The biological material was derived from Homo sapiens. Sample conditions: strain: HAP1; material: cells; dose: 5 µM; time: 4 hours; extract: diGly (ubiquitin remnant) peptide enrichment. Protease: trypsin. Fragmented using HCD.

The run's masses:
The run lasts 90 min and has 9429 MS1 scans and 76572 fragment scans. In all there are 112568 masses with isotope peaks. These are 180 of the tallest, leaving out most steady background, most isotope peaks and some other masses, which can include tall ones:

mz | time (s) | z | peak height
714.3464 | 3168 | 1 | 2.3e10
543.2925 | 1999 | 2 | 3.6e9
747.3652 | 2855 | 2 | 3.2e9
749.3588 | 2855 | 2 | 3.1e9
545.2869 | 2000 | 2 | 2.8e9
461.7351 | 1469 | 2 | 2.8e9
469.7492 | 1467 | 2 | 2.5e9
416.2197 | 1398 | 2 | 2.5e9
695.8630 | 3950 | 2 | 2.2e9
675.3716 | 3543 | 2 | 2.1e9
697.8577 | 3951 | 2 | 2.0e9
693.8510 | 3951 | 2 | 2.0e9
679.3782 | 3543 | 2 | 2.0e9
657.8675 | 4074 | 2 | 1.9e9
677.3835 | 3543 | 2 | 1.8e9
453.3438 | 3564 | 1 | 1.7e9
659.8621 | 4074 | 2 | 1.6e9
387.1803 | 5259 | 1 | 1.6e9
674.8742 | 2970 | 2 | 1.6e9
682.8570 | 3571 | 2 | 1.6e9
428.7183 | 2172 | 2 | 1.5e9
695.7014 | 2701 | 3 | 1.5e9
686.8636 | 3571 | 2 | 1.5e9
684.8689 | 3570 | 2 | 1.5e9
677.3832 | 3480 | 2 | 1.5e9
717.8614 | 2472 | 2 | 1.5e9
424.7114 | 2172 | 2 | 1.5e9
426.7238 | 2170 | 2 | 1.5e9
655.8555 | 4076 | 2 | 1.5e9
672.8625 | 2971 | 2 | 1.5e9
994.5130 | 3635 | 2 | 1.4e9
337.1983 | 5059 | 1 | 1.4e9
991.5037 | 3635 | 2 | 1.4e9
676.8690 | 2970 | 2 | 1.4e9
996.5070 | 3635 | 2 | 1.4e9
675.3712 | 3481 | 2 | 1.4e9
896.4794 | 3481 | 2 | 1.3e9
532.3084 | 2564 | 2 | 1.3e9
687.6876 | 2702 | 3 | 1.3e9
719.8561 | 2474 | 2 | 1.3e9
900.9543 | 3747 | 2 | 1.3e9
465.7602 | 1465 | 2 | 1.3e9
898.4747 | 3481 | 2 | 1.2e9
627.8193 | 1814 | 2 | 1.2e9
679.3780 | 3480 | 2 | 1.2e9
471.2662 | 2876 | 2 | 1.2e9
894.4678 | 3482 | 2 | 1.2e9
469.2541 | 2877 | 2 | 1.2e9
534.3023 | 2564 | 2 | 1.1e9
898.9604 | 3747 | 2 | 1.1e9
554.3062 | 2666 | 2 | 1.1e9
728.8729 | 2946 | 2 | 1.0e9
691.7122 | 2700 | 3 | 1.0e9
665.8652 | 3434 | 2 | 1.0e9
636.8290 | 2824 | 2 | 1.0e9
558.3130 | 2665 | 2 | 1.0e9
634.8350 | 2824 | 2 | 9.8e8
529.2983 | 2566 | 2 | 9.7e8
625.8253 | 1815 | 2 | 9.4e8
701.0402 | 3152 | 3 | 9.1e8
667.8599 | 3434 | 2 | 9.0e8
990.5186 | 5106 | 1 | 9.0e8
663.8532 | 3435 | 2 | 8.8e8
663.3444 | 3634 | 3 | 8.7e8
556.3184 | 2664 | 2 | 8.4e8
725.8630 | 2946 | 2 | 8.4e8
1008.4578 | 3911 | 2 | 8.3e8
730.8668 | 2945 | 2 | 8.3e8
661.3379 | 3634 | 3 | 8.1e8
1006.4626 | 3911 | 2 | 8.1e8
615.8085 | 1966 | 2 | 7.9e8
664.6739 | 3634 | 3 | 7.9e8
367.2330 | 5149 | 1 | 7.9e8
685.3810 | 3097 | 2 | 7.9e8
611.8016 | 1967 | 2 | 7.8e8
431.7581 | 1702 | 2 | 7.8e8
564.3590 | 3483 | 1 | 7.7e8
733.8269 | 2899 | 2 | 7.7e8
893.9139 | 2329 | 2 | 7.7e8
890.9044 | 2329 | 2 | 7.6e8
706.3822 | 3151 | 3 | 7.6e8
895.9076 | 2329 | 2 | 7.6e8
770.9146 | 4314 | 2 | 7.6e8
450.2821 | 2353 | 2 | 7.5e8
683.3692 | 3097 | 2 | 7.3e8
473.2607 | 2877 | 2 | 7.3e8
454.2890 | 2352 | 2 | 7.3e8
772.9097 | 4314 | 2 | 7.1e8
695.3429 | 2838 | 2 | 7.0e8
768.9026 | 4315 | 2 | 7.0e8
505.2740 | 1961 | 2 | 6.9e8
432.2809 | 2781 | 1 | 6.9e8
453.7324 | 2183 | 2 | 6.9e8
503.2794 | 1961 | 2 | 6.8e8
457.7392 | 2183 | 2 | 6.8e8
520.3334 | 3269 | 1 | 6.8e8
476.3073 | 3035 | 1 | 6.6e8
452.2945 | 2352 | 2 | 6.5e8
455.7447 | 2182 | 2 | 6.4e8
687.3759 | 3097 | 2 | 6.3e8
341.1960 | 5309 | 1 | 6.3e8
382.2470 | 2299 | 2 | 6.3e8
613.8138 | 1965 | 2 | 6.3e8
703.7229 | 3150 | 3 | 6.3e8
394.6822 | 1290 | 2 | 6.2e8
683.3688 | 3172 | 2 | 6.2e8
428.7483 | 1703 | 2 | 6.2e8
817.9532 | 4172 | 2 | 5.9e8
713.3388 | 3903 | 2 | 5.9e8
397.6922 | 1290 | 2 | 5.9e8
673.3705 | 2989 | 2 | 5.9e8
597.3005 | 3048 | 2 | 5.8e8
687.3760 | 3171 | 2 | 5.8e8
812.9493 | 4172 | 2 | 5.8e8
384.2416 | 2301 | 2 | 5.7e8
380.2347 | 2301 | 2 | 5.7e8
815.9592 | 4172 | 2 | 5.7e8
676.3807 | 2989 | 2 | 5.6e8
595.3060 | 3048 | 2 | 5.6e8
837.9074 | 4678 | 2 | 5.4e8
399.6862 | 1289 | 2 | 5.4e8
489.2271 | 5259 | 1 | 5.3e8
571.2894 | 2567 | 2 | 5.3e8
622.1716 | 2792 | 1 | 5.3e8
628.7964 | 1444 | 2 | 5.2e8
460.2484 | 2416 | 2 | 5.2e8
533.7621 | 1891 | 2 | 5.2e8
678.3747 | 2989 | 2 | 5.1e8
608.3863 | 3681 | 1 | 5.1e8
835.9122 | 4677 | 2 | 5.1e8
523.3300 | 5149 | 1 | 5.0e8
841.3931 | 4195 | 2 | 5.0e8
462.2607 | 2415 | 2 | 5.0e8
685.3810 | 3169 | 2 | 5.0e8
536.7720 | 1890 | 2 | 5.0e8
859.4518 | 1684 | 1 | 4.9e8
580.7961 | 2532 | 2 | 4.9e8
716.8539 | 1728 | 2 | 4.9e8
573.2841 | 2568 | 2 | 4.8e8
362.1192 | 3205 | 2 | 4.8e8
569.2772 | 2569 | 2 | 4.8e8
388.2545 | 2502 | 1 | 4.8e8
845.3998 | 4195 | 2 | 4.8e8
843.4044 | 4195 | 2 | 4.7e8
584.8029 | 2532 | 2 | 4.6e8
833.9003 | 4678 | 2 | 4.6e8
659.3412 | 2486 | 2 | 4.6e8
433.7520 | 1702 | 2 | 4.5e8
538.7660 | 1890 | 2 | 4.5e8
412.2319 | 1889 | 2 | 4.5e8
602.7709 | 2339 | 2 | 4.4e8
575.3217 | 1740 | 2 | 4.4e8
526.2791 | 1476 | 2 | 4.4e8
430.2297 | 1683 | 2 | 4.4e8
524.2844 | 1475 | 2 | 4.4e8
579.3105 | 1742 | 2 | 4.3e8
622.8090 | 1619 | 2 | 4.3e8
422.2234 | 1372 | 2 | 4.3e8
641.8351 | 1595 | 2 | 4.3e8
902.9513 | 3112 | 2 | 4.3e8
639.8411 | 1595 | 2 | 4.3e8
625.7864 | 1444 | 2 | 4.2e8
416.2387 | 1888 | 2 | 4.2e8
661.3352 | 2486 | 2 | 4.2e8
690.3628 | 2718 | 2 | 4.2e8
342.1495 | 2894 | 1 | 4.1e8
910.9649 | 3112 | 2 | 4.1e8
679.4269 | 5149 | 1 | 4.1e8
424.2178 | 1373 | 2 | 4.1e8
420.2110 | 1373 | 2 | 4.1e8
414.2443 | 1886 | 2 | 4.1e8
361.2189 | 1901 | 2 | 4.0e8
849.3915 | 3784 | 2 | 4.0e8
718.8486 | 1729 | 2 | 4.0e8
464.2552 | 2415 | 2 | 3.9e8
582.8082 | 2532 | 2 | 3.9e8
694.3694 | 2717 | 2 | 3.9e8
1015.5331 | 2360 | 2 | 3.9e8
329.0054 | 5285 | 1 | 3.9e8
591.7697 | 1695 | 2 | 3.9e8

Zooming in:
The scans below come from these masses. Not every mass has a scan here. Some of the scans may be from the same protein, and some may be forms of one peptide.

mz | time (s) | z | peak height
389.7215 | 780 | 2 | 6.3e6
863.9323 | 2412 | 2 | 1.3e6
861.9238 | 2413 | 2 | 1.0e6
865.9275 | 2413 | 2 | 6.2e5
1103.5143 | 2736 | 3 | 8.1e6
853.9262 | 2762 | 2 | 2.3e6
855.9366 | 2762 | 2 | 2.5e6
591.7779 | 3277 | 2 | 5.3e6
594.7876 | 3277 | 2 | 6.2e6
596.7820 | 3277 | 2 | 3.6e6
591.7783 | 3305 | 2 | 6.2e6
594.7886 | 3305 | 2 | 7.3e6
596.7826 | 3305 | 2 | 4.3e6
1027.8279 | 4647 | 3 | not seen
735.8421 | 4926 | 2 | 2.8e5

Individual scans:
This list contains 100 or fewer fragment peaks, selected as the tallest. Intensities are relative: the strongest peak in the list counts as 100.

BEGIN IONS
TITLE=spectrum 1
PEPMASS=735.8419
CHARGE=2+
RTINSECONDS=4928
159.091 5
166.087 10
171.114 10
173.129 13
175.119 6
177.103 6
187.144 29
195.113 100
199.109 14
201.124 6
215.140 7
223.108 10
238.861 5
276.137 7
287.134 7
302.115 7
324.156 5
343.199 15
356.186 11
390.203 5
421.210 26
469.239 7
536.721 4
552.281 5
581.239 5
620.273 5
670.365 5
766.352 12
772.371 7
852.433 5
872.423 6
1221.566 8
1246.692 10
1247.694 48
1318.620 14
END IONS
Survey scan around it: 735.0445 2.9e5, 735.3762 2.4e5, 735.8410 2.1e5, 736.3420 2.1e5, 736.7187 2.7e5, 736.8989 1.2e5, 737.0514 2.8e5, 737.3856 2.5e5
Ion assignments: no ion series assigned
Interpretation: no reliable match

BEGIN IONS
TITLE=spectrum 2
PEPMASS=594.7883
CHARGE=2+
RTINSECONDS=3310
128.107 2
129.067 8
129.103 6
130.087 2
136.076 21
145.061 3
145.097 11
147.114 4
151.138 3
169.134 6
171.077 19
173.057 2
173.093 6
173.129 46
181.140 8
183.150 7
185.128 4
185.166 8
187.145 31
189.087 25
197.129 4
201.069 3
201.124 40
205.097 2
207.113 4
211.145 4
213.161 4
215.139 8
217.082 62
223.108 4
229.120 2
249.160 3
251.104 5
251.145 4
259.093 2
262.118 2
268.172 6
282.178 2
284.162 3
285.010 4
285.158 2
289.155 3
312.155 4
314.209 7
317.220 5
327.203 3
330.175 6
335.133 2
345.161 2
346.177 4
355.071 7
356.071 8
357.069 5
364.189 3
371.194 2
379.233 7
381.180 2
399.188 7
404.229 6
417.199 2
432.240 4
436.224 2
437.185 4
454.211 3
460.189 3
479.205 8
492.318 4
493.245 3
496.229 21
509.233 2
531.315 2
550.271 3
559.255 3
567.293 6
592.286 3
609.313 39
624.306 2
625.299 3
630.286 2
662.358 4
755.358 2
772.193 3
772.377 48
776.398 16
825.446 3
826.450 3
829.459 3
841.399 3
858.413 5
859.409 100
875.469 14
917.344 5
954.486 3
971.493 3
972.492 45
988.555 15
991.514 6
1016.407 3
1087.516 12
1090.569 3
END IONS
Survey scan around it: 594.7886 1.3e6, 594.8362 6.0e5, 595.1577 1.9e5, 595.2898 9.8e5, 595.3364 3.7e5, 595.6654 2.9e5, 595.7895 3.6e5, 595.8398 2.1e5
Ion assignments:
ion	m/z
y1+	181.140
y2+	268.172
y3+	496.229
y4+	609.313
y5+	772.377
y6+	859.409
y7+	972.492
y8+	1087.516
b2+	217.082
b4+	417.199
y2-NH3+	251.145
y3-NH3+	479.205
y4-NH3+	592.286
y6-H2O+	841.399
y7-H2O+	954.486
b3-H2O+	312.155
b4-H2O+	399.188
a2+	189.087
int. LS-CO	173.129
int. LS	201.124
int. SY-CO	223.108
int. DL	229.120
int. SY	251.104
int. LSY-H2O	346.177
int. LSY	364.189
immonium Y	136.076
Interpretation: TDLSYLC[+125.0477]SR[+6.0201]
Probability: 90%
Source protein: Phosphorylase b kinase regulatory subunit alpha, skeletal muscle isoform (PHKA1, P46020)

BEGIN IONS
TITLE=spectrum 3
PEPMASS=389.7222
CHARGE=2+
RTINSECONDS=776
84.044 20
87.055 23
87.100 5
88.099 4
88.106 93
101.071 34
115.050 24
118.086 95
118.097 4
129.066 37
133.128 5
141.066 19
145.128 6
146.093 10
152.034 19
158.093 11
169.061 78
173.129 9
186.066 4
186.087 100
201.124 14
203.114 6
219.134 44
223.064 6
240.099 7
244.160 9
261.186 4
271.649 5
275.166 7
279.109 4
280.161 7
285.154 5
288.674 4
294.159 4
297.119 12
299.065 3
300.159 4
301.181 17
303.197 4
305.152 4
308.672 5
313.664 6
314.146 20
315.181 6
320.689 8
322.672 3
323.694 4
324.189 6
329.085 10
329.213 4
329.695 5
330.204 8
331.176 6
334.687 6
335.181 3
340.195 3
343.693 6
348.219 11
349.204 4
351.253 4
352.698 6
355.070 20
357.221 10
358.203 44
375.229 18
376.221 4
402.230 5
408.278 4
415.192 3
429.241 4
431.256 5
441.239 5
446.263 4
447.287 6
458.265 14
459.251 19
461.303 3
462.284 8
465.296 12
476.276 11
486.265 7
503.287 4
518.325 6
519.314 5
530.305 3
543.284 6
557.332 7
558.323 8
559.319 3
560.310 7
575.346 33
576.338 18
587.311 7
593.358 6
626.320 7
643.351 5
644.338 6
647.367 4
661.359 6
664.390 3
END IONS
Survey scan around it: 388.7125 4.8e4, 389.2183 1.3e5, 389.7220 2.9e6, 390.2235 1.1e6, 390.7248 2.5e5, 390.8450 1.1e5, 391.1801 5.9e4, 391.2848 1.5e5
Ion assignments: no ion series assigned
Interpretation: none found

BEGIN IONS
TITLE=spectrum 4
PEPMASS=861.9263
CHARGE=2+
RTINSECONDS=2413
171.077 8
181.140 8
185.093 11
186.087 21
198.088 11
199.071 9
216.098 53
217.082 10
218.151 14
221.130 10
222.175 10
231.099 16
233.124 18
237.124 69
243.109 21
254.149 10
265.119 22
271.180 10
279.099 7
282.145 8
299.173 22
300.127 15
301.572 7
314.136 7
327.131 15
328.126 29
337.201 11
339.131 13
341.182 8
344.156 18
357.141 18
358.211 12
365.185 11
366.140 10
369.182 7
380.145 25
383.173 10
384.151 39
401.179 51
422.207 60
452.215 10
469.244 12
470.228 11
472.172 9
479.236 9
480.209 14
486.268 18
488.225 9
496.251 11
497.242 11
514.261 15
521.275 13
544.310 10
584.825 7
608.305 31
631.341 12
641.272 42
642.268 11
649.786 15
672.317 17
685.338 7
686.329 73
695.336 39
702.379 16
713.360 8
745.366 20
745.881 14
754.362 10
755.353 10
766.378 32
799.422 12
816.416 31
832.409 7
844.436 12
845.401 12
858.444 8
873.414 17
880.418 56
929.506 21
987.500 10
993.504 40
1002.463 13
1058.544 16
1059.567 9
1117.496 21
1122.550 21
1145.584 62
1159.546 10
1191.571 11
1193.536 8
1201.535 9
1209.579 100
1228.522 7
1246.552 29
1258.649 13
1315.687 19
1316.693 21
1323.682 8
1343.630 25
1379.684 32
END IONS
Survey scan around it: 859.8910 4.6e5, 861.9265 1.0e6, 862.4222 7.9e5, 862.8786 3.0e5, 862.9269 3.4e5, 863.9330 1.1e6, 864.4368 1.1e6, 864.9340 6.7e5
Ion assignments:
ion	m/z
y2+	218.151
y3+	365.185
y4+	422.207
y5+	521.275
y6+	608.305
y7+	695.336
y8+	766.378
y9+	880.418
y10+	993.504
y11+	1122.550
y12+	1209.579
y14+	1379.684
b2+	216.098
b3+	344.156
b4+	401.179
b5+	514.261
y4-CH4SO+	358.211
y6-CH4SO+	544.310
y7-CH4SO+	631.341
y8-CH4SO+	702.379
y9-CH4SO+	816.416
y10-CH4SO+	929.506
y11-CH4SO+	1058.544
y12-CH4SO+	1145.584
y12-H2O+	1191.571
y14-CH4SO+	1315.687
y15-H2O++	745.366
b2-H2O+	198.088
b2-NH3+	199.071
b3-NH3+	327.131
b4-NH3+	384.151
b5-H2O+	496.251
a5+	486.268
int. QGI	299.173
y14-CH4SO+ 13C	1316.693
Interpretation: TNQGISELNASSVGM(+15.99)AK
Probability: 99%
Source protein: Phosphorylase b kinase regulatory subunit alpha, skeletal muscle isoform (PHKA1, P46020)

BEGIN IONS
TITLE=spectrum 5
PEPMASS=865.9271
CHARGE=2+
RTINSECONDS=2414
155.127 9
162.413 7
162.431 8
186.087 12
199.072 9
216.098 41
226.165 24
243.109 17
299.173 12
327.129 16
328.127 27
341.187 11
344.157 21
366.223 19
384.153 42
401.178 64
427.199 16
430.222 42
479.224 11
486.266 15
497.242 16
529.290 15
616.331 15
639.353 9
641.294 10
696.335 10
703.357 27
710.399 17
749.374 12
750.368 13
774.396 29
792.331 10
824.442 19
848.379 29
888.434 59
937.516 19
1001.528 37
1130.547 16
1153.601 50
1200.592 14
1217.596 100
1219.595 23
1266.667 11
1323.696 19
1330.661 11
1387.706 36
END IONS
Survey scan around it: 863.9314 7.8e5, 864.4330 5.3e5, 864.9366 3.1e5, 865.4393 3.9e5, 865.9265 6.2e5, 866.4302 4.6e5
Compared with scan 4, the neutral mass is about 8.00 Da heavier. The peaks in common include scan 4's b2+, b3+ and b4+. Moved by the same mass: scan 4's y8+ to 774.396, y9+ to 888.434, y10+ to 1001.528, y11+ to 1130.547, y12+ to 1217.596.
Ion assignments:
ion	m/z
y1+	155.127
y2+	226.165
y4+	430.222
y5+	529.290
y6+	616.331
y7+	703.357
y8+	774.396
y9+	888.434
y10+	1001.528
y11+	1130.547
y12+	1217.596
y13+	1330.661
y14+	1387.706
b2+	216.098
b3+	344.157
b4+	401.178
y4-CH4SO+	366.223
y7-CH4SO+	639.353
y9-CH4SO+	824.442
y10-CH4SO+	937.516
y12-CH4SO+	1153.601
y14-CH4SO+	1323.696
y15-H2O++	749.374
b2-NH3+	199.072
b3-NH3+	327.129
b4-NH3+	384.153
b5-NH3+	497.242
int. QG	186.087
int. NQ	243.109
int. QGI	299.173
Interpretation: TNQGISELNASSVGM(+15.99)AK(+8.01)
Probability: 99%
Source protein: Phosphorylase b kinase regulatory subunit alpha, skeletal muscle isoform (PHKA1, P46020)

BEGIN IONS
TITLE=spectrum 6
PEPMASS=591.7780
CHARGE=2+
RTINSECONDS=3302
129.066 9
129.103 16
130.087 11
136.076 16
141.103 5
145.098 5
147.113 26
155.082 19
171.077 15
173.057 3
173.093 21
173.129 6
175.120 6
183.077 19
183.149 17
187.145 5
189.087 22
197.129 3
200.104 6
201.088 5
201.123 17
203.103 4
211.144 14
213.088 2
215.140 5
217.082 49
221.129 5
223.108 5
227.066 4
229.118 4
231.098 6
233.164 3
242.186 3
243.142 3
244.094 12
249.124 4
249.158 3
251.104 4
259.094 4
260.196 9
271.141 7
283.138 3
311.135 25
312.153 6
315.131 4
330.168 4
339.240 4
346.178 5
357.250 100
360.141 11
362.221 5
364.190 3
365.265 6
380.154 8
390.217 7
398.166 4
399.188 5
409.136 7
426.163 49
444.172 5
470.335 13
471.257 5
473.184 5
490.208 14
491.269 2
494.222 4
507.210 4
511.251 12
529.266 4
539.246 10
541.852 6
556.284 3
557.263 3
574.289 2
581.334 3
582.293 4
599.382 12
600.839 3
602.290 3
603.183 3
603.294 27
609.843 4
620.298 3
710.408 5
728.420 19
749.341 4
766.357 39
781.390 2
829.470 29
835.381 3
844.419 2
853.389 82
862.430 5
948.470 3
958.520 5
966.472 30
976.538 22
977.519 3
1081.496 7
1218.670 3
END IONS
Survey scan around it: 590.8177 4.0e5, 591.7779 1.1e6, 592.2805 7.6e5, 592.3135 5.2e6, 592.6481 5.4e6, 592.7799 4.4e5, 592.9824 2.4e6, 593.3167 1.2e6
Against scan 2, this peptide measures about 6.02 Da lighter. Shared peaks include that scan's b2+. Moved by the same mass: that scan's y1+ to 175.120, y3+ to 490.208, y4+ to 603.294, y5+ to 766.357, y6+ to 853.389.
Ion assignments:
ion	m/z
y1+	175.120
y3+	490.208
y4+	603.294
y5+	766.357
y6+	853.389
y7+	966.472
y8+	1081.496
b2+	217.082
b3+	330.168
y3-NH3+	473.184
y6-H2O+	835.381
y7-H2O+	948.470
b3-H2O+	312.153
b4-H2O+	399.188
a2+	189.087
int. LSY-H2O	346.178
int. LSY	364.190
immonium Y	136.076
Interpretation: TDLSYLC[+125.0477]SR
Probability: 90%
Source protein: Phosphorylase b kinase regulatory subunit alpha, skeletal muscle isoform (PHKA1, P46020)

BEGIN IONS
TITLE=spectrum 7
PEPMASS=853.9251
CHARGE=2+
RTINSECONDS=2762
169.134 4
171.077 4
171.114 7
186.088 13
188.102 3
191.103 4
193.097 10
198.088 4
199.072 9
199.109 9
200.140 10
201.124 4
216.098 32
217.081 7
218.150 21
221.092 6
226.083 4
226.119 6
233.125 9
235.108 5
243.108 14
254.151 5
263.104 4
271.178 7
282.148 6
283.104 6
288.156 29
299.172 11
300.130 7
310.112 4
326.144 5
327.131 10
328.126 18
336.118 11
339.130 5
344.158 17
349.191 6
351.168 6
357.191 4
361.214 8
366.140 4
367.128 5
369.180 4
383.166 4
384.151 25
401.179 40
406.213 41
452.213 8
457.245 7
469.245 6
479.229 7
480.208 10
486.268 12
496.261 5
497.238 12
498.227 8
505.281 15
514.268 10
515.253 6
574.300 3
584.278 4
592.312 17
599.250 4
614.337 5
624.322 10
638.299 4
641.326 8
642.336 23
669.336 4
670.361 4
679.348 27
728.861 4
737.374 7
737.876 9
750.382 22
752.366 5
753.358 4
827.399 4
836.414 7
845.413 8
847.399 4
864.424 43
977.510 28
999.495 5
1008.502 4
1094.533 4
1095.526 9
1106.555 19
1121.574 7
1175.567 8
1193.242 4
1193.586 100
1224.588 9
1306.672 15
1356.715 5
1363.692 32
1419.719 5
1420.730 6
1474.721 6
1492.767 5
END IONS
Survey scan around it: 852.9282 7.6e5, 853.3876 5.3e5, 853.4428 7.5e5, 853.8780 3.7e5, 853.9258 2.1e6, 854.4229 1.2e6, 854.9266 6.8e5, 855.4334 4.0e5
Relative to scan 4, the neutral mass is about 16.00 Da lighter. Shared peaks include that scan's b2+, b3+, b4+, b5+ and y2+. Moved by the same mass: scan 4's y3+ to 349.191, y4+ to 406.213, y5+ to 505.281, y6+ to 592.312, y7+ to 679.348.
Ion assignments:
ion	m/z
y2+	218.150
y3+	349.191
y4+	406.213
y5+	505.281
y6+	592.312
y7+	679.348
y8+	750.382
y9+	864.424
y10+	977.510
y11+	1106.555
y12+	1193.586
y13+	1306.672
y14+	1363.692
b2+	216.098
b3+	344.158
b4+	401.179
b5+	514.268
y2-H2O+	200.140
y2-NH3+	201.124
y6-H2O+	574.300
y9-NH3+	847.399
y12-H2O+	1175.567
y15-NH3+	1474.721
y15-H2O++	737.374
b2-H2O+	198.088
b2-NH3+	199.072
b3-H2O+	326.144
b3-NH3+	327.131
b4-H2O+	383.166
b4-NH3+	384.151
b5-NH3+	497.238
a2+	188.102
a5+	486.268
parent-NH3++	845.413
int. GI	171.114
int. QG	186.088
int. SE	217.081
int. NQ	243.108
int. QGI	299.172
int. NQG	300.130
y15-H2O++ 13C	737.876
Interpretation: TNQGISELNASSVGMAK
Probability: 99%
Source protein: Phosphorylase b kinase regulatory subunit alpha, skeletal muscle isoform (PHKA1, P46020)

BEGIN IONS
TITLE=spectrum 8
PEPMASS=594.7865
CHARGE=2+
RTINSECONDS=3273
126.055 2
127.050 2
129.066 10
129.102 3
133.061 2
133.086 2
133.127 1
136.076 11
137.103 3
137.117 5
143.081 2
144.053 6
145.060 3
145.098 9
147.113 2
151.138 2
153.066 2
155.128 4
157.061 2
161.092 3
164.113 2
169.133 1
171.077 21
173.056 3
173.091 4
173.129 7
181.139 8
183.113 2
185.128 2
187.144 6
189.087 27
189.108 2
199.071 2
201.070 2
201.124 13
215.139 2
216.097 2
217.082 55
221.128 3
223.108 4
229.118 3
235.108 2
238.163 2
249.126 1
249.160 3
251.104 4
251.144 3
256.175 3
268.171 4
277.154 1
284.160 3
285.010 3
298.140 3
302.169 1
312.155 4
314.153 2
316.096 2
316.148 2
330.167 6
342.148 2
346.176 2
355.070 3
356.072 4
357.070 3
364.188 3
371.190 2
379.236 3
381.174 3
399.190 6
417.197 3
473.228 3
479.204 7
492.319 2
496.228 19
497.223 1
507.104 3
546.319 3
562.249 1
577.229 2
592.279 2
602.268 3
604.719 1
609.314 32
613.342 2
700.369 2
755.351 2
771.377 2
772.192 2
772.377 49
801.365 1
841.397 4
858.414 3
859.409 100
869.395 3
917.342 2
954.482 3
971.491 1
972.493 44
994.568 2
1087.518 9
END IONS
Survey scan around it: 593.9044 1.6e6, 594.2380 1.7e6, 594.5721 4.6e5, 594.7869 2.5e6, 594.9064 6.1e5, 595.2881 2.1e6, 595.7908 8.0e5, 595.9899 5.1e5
The same precursor as scan 2. Recurring here: that scan's y1+, y2+, y3+, y4+, y5+, y6+, y7+ and y8+.
Ion assignments:
ion	m/z
y1+	181.139
y2+	268.171
y3+	496.228
y4+	609.314
y5+	772.377
y6+	859.409
y7+	972.493
y8+	1087.518
b2+	217.082
b3+	330.167
b4+	417.197
y1-NH3+	164.113
y2-NH3+	251.144
y3-NH3+	479.204
y5-NH3+	755.351
y6-H2O+	841.397
y7-H2O+	954.482
b2-H2O+	199.071
b3-H2O+	312.155
b4-H2O+	399.190
b5-H2O+	562.249
a2+	189.087
a3+	302.169
int. LS-CO	173.129
int. LS-H2O	183.113
int. LS	201.124
int. SY-CO	223.108
int. DL	229.118
int. YL-CO	249.160
int. SY	251.104
int. YL	277.154
int. DLS-H2O	298.140
int. LC[+125.0477]-CO	314.153
int. C[+125.0477]S	316.096
int. DLS	316.148
int. LC[+125.0477]	342.148
int. LSY-H2O	346.176
int. LSY	364.188
immonium Y	136.076
Interpretation: TDLSYLC[+125.0477]SR[+6.0201]
Probability: 90%
Source protein: Phosphorylase b kinase regulatory subunit alpha, skeletal muscle isoform (PHKA1, P46020)

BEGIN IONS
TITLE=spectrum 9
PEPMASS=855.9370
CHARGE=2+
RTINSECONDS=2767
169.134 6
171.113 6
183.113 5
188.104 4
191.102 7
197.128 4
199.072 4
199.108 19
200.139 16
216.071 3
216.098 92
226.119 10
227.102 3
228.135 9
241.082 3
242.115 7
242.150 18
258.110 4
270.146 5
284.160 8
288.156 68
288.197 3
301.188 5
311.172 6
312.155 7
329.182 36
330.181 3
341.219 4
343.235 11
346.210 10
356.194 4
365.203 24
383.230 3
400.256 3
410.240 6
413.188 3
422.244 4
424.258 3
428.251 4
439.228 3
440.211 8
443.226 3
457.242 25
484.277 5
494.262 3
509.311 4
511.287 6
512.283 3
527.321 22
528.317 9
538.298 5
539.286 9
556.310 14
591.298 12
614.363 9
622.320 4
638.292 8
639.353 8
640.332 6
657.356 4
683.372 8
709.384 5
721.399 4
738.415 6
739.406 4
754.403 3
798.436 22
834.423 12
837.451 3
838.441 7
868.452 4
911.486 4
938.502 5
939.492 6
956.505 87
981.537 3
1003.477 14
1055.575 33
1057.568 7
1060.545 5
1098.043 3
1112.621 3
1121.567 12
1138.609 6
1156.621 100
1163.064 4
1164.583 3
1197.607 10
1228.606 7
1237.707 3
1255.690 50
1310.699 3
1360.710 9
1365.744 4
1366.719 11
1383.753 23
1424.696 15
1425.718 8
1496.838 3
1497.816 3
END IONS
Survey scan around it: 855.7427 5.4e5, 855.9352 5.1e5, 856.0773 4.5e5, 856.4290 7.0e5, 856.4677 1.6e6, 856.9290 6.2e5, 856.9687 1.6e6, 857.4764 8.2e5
Relative to scan 7, this peptide measures about 4.02 Da heavier. The peaks in common include that scan's b2+. Moved by the same mass: scan 7's y4+ to 410.240, y5+ to 509.311, y7+ to 683.372, y8+ to 754.403, y9+ to 868.452.
Ion assignments:
ion	m/z
y4+	410.240
y5+	509.311
y7+	683.372
y8+	754.403
y9+	868.452
y10+	981.537
y12+	1197.607
y13+	1310.699
b2+	216.098
b2-NH3+	199.072
a2+	188.104
Interpretation: TNQGISELNASSVGMAK(+4.03)
Probability: 65%
Close rivals: none of these (35%)
Source protein: Phosphorylase b kinase regulatory subunit alpha, skeletal muscle isoform (PHKA1, P46020), if the peptide is right

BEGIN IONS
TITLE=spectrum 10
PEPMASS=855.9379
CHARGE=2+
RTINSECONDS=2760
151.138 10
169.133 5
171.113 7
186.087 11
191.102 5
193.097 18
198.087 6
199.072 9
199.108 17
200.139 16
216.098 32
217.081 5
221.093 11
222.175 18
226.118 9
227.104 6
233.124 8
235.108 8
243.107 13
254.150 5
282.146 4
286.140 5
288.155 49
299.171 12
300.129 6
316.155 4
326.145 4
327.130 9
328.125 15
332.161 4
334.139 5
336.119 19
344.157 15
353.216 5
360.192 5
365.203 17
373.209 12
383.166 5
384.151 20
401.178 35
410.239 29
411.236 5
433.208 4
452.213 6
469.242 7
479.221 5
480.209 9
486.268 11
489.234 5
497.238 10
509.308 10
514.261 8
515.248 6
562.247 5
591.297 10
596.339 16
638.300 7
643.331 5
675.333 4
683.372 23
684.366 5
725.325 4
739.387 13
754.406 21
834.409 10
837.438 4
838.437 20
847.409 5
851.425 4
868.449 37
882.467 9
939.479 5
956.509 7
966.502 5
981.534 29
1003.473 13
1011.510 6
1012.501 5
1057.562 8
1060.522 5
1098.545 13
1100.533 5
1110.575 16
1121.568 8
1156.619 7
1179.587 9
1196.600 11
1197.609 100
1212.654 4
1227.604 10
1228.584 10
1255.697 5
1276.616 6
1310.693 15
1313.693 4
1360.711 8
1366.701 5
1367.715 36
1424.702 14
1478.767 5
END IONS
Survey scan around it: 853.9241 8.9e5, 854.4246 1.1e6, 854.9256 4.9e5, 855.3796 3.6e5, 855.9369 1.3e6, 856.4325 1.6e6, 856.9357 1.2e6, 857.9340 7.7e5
Against scan 7, this peptide measures about 4.03 Da heavier. Shared peaks include that scan's b2+, b3+, b4+ and b5+. Moved by the same mass: scan 7's y2+ to 222.175, y3+ to 353.216, y4+ to 410.239, y5+ to 509.308, y6+ to 596.339.
Ion assignments:
ion	m/z
y1+	151.138
y2+	222.175
y3+	353.216
y4+	410.239
y5+	509.308
y6+	596.339
y7+	683.372
y8+	754.406
y9+	868.449
y10+	981.534
y11+	1110.575
y12+	1197.609
y13+	1310.693
y14+	1367.715
y14++	684.366
b2+	216.098
b3+	344.157
b4+	401.178
b5+	514.261
y9-NH3+	851.425
y15-H2O++	739.387
b2-H2O+	198.087
b2-NH3+	199.072
b3-H2O+	326.145
b3-NH3+	327.130
b4-H2O+	383.166
b4-NH3+	384.151
b5-NH3+	497.238
a5+	486.268
int. GI	171.113
int. QG	186.087
int. SE	217.081
int. NQ	243.107
int. QGI	299.171
int. NQG	300.129
Interpretation: TNQGISELNASSVGMAK(+4.03)
Probability: 99%
Source protein: Phosphorylase b kinase regulatory subunit alpha, skeletal muscle isoform (PHKA1, P46020)

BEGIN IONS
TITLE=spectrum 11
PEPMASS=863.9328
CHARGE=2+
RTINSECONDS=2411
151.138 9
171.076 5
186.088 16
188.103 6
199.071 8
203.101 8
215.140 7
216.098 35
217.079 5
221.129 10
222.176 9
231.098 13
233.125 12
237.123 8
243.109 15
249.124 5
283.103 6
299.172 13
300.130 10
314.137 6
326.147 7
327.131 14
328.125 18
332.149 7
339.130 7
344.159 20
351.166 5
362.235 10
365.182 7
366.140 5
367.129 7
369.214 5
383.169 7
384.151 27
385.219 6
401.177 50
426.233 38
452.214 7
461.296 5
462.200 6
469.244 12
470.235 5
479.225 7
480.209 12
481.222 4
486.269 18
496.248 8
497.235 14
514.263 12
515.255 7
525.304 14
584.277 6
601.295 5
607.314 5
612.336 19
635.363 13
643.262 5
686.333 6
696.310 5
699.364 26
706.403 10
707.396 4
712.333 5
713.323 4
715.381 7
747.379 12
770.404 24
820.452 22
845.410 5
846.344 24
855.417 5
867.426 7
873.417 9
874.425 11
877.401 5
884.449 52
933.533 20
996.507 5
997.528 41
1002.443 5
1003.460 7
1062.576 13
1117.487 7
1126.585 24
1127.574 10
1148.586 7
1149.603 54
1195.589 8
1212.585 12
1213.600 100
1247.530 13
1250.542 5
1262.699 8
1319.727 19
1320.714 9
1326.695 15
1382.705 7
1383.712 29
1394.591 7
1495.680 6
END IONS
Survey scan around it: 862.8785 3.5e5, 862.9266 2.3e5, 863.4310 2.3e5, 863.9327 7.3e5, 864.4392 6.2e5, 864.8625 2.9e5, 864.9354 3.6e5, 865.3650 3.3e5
Relative to scan 4, the neutral mass is about 4.01 Da heavier. The peaks in common include that scan's b2+, b3+, b4+ and b5+. Shifted by that mass: that scan's y7+ to 699.364, y8+ to 770.404, y9+ to 884.449, y10+ to 997.528, y11+ to 1126.585.
Ion assignments:
ion	m/z
y1+	151.138
y2+	222.176
y3+	369.214
y4+	426.233
y5+	525.304
y6+	612.336
y7+	699.364
y8+	770.404
y9+	884.449
y10+	997.528
y11+	1126.585
y12+	1213.600
y12++	607.314
y13+	1326.695
y14+	1383.712
b2+	216.098
b3+	344.159
b4+	401.177
b5+	514.263
b6+	601.295
y4-CH4SO+	362.235
y7-CH4SO+	635.363
y8-CH4SO+	706.403
y9-CH4SO+	820.452
y9-NH3+	867.426
y10-CH4SO+	933.533
y11-CH4SO+	1062.576
y12-CH4SO+	1149.603
y12-H2O+	1195.589
y13-CH4SO+	1262.699
y15-H2O++	747.379
b2-NH3+	199.071
b3-H2O+	326.147
b3-NH3+	327.131
b4-H2O+	383.169
b4-NH3+	384.151
b5-H2O+	496.248
b5-NH3+	497.235
b6-NH3+	584.277
b7-H2O+	712.333
b7-NH3+	713.323
a2+	188.103
a5+	486.269
parent-NH3++	855.417
int. QG	186.088
int. NQ	243.109
int. QGI	299.172
int. NQG	300.130
Interpretation: TNQGISELNASSVGM(+15.99)AK(+4.03)
Probability: 99%
Source protein: Phosphorylase b kinase regulatory subunit alpha, skeletal muscle isoform (PHKA1, P46020)

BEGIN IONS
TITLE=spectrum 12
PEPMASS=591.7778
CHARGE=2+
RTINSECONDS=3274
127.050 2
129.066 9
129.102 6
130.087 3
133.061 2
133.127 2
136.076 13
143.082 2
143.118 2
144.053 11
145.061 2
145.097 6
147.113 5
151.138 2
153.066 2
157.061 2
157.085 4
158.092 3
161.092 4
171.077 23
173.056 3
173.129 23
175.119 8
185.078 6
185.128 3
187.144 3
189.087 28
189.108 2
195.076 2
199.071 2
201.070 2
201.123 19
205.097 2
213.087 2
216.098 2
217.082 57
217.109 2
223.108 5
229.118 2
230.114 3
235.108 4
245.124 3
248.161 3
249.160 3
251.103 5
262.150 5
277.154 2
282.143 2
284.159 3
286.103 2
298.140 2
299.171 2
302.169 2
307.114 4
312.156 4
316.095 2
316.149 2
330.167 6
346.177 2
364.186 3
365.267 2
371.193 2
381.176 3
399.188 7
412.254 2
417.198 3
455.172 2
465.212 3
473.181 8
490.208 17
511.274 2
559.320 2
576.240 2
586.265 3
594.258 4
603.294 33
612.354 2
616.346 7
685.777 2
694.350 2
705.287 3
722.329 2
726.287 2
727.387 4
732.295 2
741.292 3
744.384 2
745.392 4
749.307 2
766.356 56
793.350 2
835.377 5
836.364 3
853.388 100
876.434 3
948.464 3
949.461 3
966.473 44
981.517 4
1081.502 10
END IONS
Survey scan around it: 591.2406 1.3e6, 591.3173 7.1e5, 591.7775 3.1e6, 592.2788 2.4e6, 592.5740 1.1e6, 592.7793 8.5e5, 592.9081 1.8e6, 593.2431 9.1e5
The same precursor as scan 6 and at about the same time. The peaks in common include scan 6's b3+, y1+, y3+, y4+, y5+, y6+, y7+ and y8+.
Ion assignments:
ion	m/z
y1+	175.119
y2+	262.150
y3+	490.208
y4+	603.294
y5+	766.356
y6+	853.388
y7+	966.473
y8+	1081.502
b2+	217.082
b3+	330.167
b4+	417.198
y1-NH3+	158.092
y2-NH3+	245.124
y3-NH3+	473.181
y4-NH3+	586.265
y6-H2O+	835.377
y6-NH3+	836.364
y7-H2O+	948.464
b2-H2O+	199.071
b3-H2O+	312.156
b4-H2O+	399.188
a2+	189.087
a3+	302.169
int. LS-CO	173.129
int. LS	201.123
int. SY-CO	223.108
int. DL	229.118
int. YL-CO	249.160
int. SY	251.103
int. YL	277.154
int. DLS-H2O	298.140
int. C[+125.0477]S	316.095
int. DLS	316.149
int. LSY-H2O	346.177
int. LSY	364.186
immonium Y	136.076
y7-H2O+ 13C	949.461
Interpretation: TDLSYLC[+125.0477]SR
Probability: 90%
Source protein: Phosphorylase b kinase regulatory subunit alpha, skeletal muscle isoform (PHKA1, P46020)

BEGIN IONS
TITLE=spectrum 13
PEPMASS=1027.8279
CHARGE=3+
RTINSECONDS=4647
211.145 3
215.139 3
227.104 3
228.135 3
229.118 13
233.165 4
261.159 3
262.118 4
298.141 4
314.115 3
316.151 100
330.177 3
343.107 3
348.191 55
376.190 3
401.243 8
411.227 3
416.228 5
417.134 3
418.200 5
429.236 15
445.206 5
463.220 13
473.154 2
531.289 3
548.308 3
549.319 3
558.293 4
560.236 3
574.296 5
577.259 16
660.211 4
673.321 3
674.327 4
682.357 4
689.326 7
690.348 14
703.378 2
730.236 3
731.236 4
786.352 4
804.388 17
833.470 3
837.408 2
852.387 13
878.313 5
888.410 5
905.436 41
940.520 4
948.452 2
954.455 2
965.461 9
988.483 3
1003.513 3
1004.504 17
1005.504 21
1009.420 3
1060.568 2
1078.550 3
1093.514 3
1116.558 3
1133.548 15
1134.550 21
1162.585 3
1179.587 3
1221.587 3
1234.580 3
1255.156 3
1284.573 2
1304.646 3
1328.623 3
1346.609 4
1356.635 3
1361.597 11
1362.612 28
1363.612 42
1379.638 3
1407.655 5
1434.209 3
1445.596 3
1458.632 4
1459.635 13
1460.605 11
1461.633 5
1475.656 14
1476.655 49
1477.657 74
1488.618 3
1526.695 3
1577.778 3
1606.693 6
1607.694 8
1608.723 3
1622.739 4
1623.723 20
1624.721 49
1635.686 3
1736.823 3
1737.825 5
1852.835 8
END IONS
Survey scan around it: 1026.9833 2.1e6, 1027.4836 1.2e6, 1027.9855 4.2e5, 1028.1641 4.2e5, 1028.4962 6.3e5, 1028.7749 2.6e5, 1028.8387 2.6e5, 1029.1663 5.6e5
Ion assignments:
ion	m/z
y4+	416.228
y6+	574.296
y7+	689.326
y8+	852.387
y9+	965.461
y10+	1078.550
y11+	1179.587
y12+	1407.655
y14+	1577.778
b2+	215.139
b11+	1133.548
b13++	673.321
b17++	837.408
y9-NH3+	948.452
y11-NH3+	1162.585
b13-NH3+	1328.623
b11+ 13C	1134.550
Interpretation: TLGADDTM[+15.9949]LAKDPASGIC[+125.0477]TLLYDSAPSGR selected as M+1
Probability: 90%
Source protein: Phosphorylase b kinase regulatory subunit alpha, skeletal muscle isoform (PHKA1, P46020)

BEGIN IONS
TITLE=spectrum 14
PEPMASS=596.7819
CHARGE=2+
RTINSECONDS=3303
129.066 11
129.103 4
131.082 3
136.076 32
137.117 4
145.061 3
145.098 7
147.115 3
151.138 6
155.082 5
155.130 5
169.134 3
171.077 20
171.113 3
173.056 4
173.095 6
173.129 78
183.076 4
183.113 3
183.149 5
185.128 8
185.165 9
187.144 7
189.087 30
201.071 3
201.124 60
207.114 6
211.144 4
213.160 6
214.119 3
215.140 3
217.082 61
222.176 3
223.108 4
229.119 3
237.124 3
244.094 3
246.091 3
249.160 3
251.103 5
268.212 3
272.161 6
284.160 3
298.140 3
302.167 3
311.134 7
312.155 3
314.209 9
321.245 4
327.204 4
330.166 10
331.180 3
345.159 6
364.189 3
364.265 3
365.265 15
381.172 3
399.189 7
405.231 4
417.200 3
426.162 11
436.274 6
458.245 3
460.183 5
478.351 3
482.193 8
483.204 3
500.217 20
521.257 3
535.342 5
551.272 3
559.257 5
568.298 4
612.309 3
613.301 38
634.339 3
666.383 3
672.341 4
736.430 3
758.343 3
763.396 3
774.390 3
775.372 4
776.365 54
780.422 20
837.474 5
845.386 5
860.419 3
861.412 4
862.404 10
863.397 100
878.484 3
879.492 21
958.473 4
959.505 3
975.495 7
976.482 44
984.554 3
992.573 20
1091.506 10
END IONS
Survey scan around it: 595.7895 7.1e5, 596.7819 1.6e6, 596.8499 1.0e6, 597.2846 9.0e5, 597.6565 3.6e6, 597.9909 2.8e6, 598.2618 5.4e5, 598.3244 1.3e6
Against scan 6, this peptide measures about 10.01 Da heavier. Shared peaks include that scan's b2+ and b3+. Shifted by that mass: that scan's y1+ to 185.128, y3+ to 500.217, y4+ to 613.301, y5+ to 776.365, y6+ to 863.397.
Ion assignments:
ion	m/z
y1+	185.128
y2+	272.161
y3+	500.217
y4+	613.301
y5+	776.365
y6+	863.397
y7+	976.482
y8+	1091.506
b2+	217.082
b3+	330.166
b4+	417.200
y6-H2O+	845.386
y7-H2O+	958.473
b3-H2O+	312.155
b4-H2O+	399.189
a2+	189.087
int. LS-CO	173.129
int. LS-H2O	183.113
int. LS	201.124
int. SY-CO	223.108
int. DL	229.119
int. SY	251.103
int. LSY	364.189
immonium Y	136.076
Interpretation: TDLSYLC[+125.0477]SR[+10.0083]
Probability: 90%
Source protein: Phosphorylase b kinase regulatory subunit alpha, skeletal muscle isoform (PHKA1, P46020)

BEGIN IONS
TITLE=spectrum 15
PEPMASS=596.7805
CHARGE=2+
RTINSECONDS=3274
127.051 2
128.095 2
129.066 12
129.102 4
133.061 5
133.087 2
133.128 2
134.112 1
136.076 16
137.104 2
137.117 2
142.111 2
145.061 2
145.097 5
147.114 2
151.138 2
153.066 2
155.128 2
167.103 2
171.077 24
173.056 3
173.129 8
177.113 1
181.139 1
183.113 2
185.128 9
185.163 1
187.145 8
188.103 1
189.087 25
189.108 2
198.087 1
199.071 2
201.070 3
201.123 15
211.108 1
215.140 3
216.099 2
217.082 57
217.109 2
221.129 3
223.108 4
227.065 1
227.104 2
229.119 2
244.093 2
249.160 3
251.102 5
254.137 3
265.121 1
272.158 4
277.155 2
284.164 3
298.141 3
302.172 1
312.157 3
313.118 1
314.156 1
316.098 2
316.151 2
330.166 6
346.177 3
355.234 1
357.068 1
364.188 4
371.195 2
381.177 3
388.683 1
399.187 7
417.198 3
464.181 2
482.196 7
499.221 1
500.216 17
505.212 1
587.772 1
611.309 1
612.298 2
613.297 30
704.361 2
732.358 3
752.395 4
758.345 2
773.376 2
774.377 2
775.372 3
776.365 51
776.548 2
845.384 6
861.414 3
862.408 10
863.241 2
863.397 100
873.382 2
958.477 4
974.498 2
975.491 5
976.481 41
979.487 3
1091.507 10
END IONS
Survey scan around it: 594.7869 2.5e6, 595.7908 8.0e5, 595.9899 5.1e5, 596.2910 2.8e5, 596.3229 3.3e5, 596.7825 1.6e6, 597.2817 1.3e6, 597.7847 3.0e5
Same precursor as scan 14 and at about the same time. The peaks in common include that scan's y1+, y2+, y3+, y4+, y5+, y6+, y7+ and y8+.
Ion assignments:
ion	m/z
y1+	185.128
y2+	272.158
y3+	500.216
y4+	613.297
y5+	776.365
y5++	388.683
y6+	863.397
y7+	976.481
y8+	1091.507
b2+	217.082
b3+	330.166
b4+	417.198
y6-H2O+	845.384
y7-H2O+	958.477
b2-H2O+	199.071
b3-H2O+	312.157
b4-H2O+	399.187
a2+	189.087
a3+	302.172
parent-H2O++	587.772
int. LS-CO	173.129
int. LS-H2O	183.113
int. LS	201.123
int. SY-CO	223.108
int. DL	229.119
int. YL-CO	249.160
int. SY	251.102
int. YL	277.155
int. DLS-H2O	298.141
int. C[+125.0477]S	316.098
int. DLS	316.151
int. LSY-H2O	346.177
int. LSY	364.188
int. YLC[+125.0477]	505.212
immonium Y	136.076
Interpretation: TDLSYLC[+125.0477]SR[+10.0083]
Probability: 90%
Source protein: Phosphorylase b kinase regulatory subunit alpha, skeletal muscle isoform (PHKA1, P46020)

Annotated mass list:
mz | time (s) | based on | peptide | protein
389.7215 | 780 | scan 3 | no label | -
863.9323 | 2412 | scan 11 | TNQGISELNASSVGM(+15.99)AK(+4.03) | PHKA1
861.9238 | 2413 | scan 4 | TNQGISELNASSVGM(+15.99)AK | PHKA1
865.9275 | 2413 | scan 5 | TNQGISELNASSVGM(+15.99)AK(+8.01) | PHKA1
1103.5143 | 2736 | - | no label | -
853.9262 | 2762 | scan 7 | TNQGISELNASSVGMAK | PHKA1
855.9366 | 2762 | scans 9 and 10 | TNQGISELNASSVGMAK(+4.03) | PHKA1
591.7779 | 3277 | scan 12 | TDLSYLC[+125.0477]SR | PHKA1
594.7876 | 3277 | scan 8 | TDLSYLC[+125.0477]SR[+6.0201] | PHKA1
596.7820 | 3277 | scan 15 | TDLSYLC[+125.0477]SR[+10.0083] | PHKA1
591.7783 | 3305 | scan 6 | TDLSYLC[+125.0477]SR | PHKA1
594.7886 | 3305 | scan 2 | TDLSYLC[+125.0477]SR[+6.0201] | PHKA1
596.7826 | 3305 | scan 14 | TDLSYLC[+125.0477]SR[+10.0083] | PHKA1
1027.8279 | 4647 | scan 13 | TLGADDTM[+15.9949]LAKDPASGIC[+125.0477]TLLYDSAPSGR selected as M+1 | PHKA1
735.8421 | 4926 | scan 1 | no label | -

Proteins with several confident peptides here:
- Scans 2, 4, 5, 6, 7, 8, 10, 11, 12, 13, 14 and 15: 3 peptides of Phosphorylase b kinase regulatory subunit alpha, skeletal muscle isoform (PHKA1, P46020). These scans cover residues 190-206, 545-553 and 1168-1196 of its 1223 residues. Scan 9 may belong here too.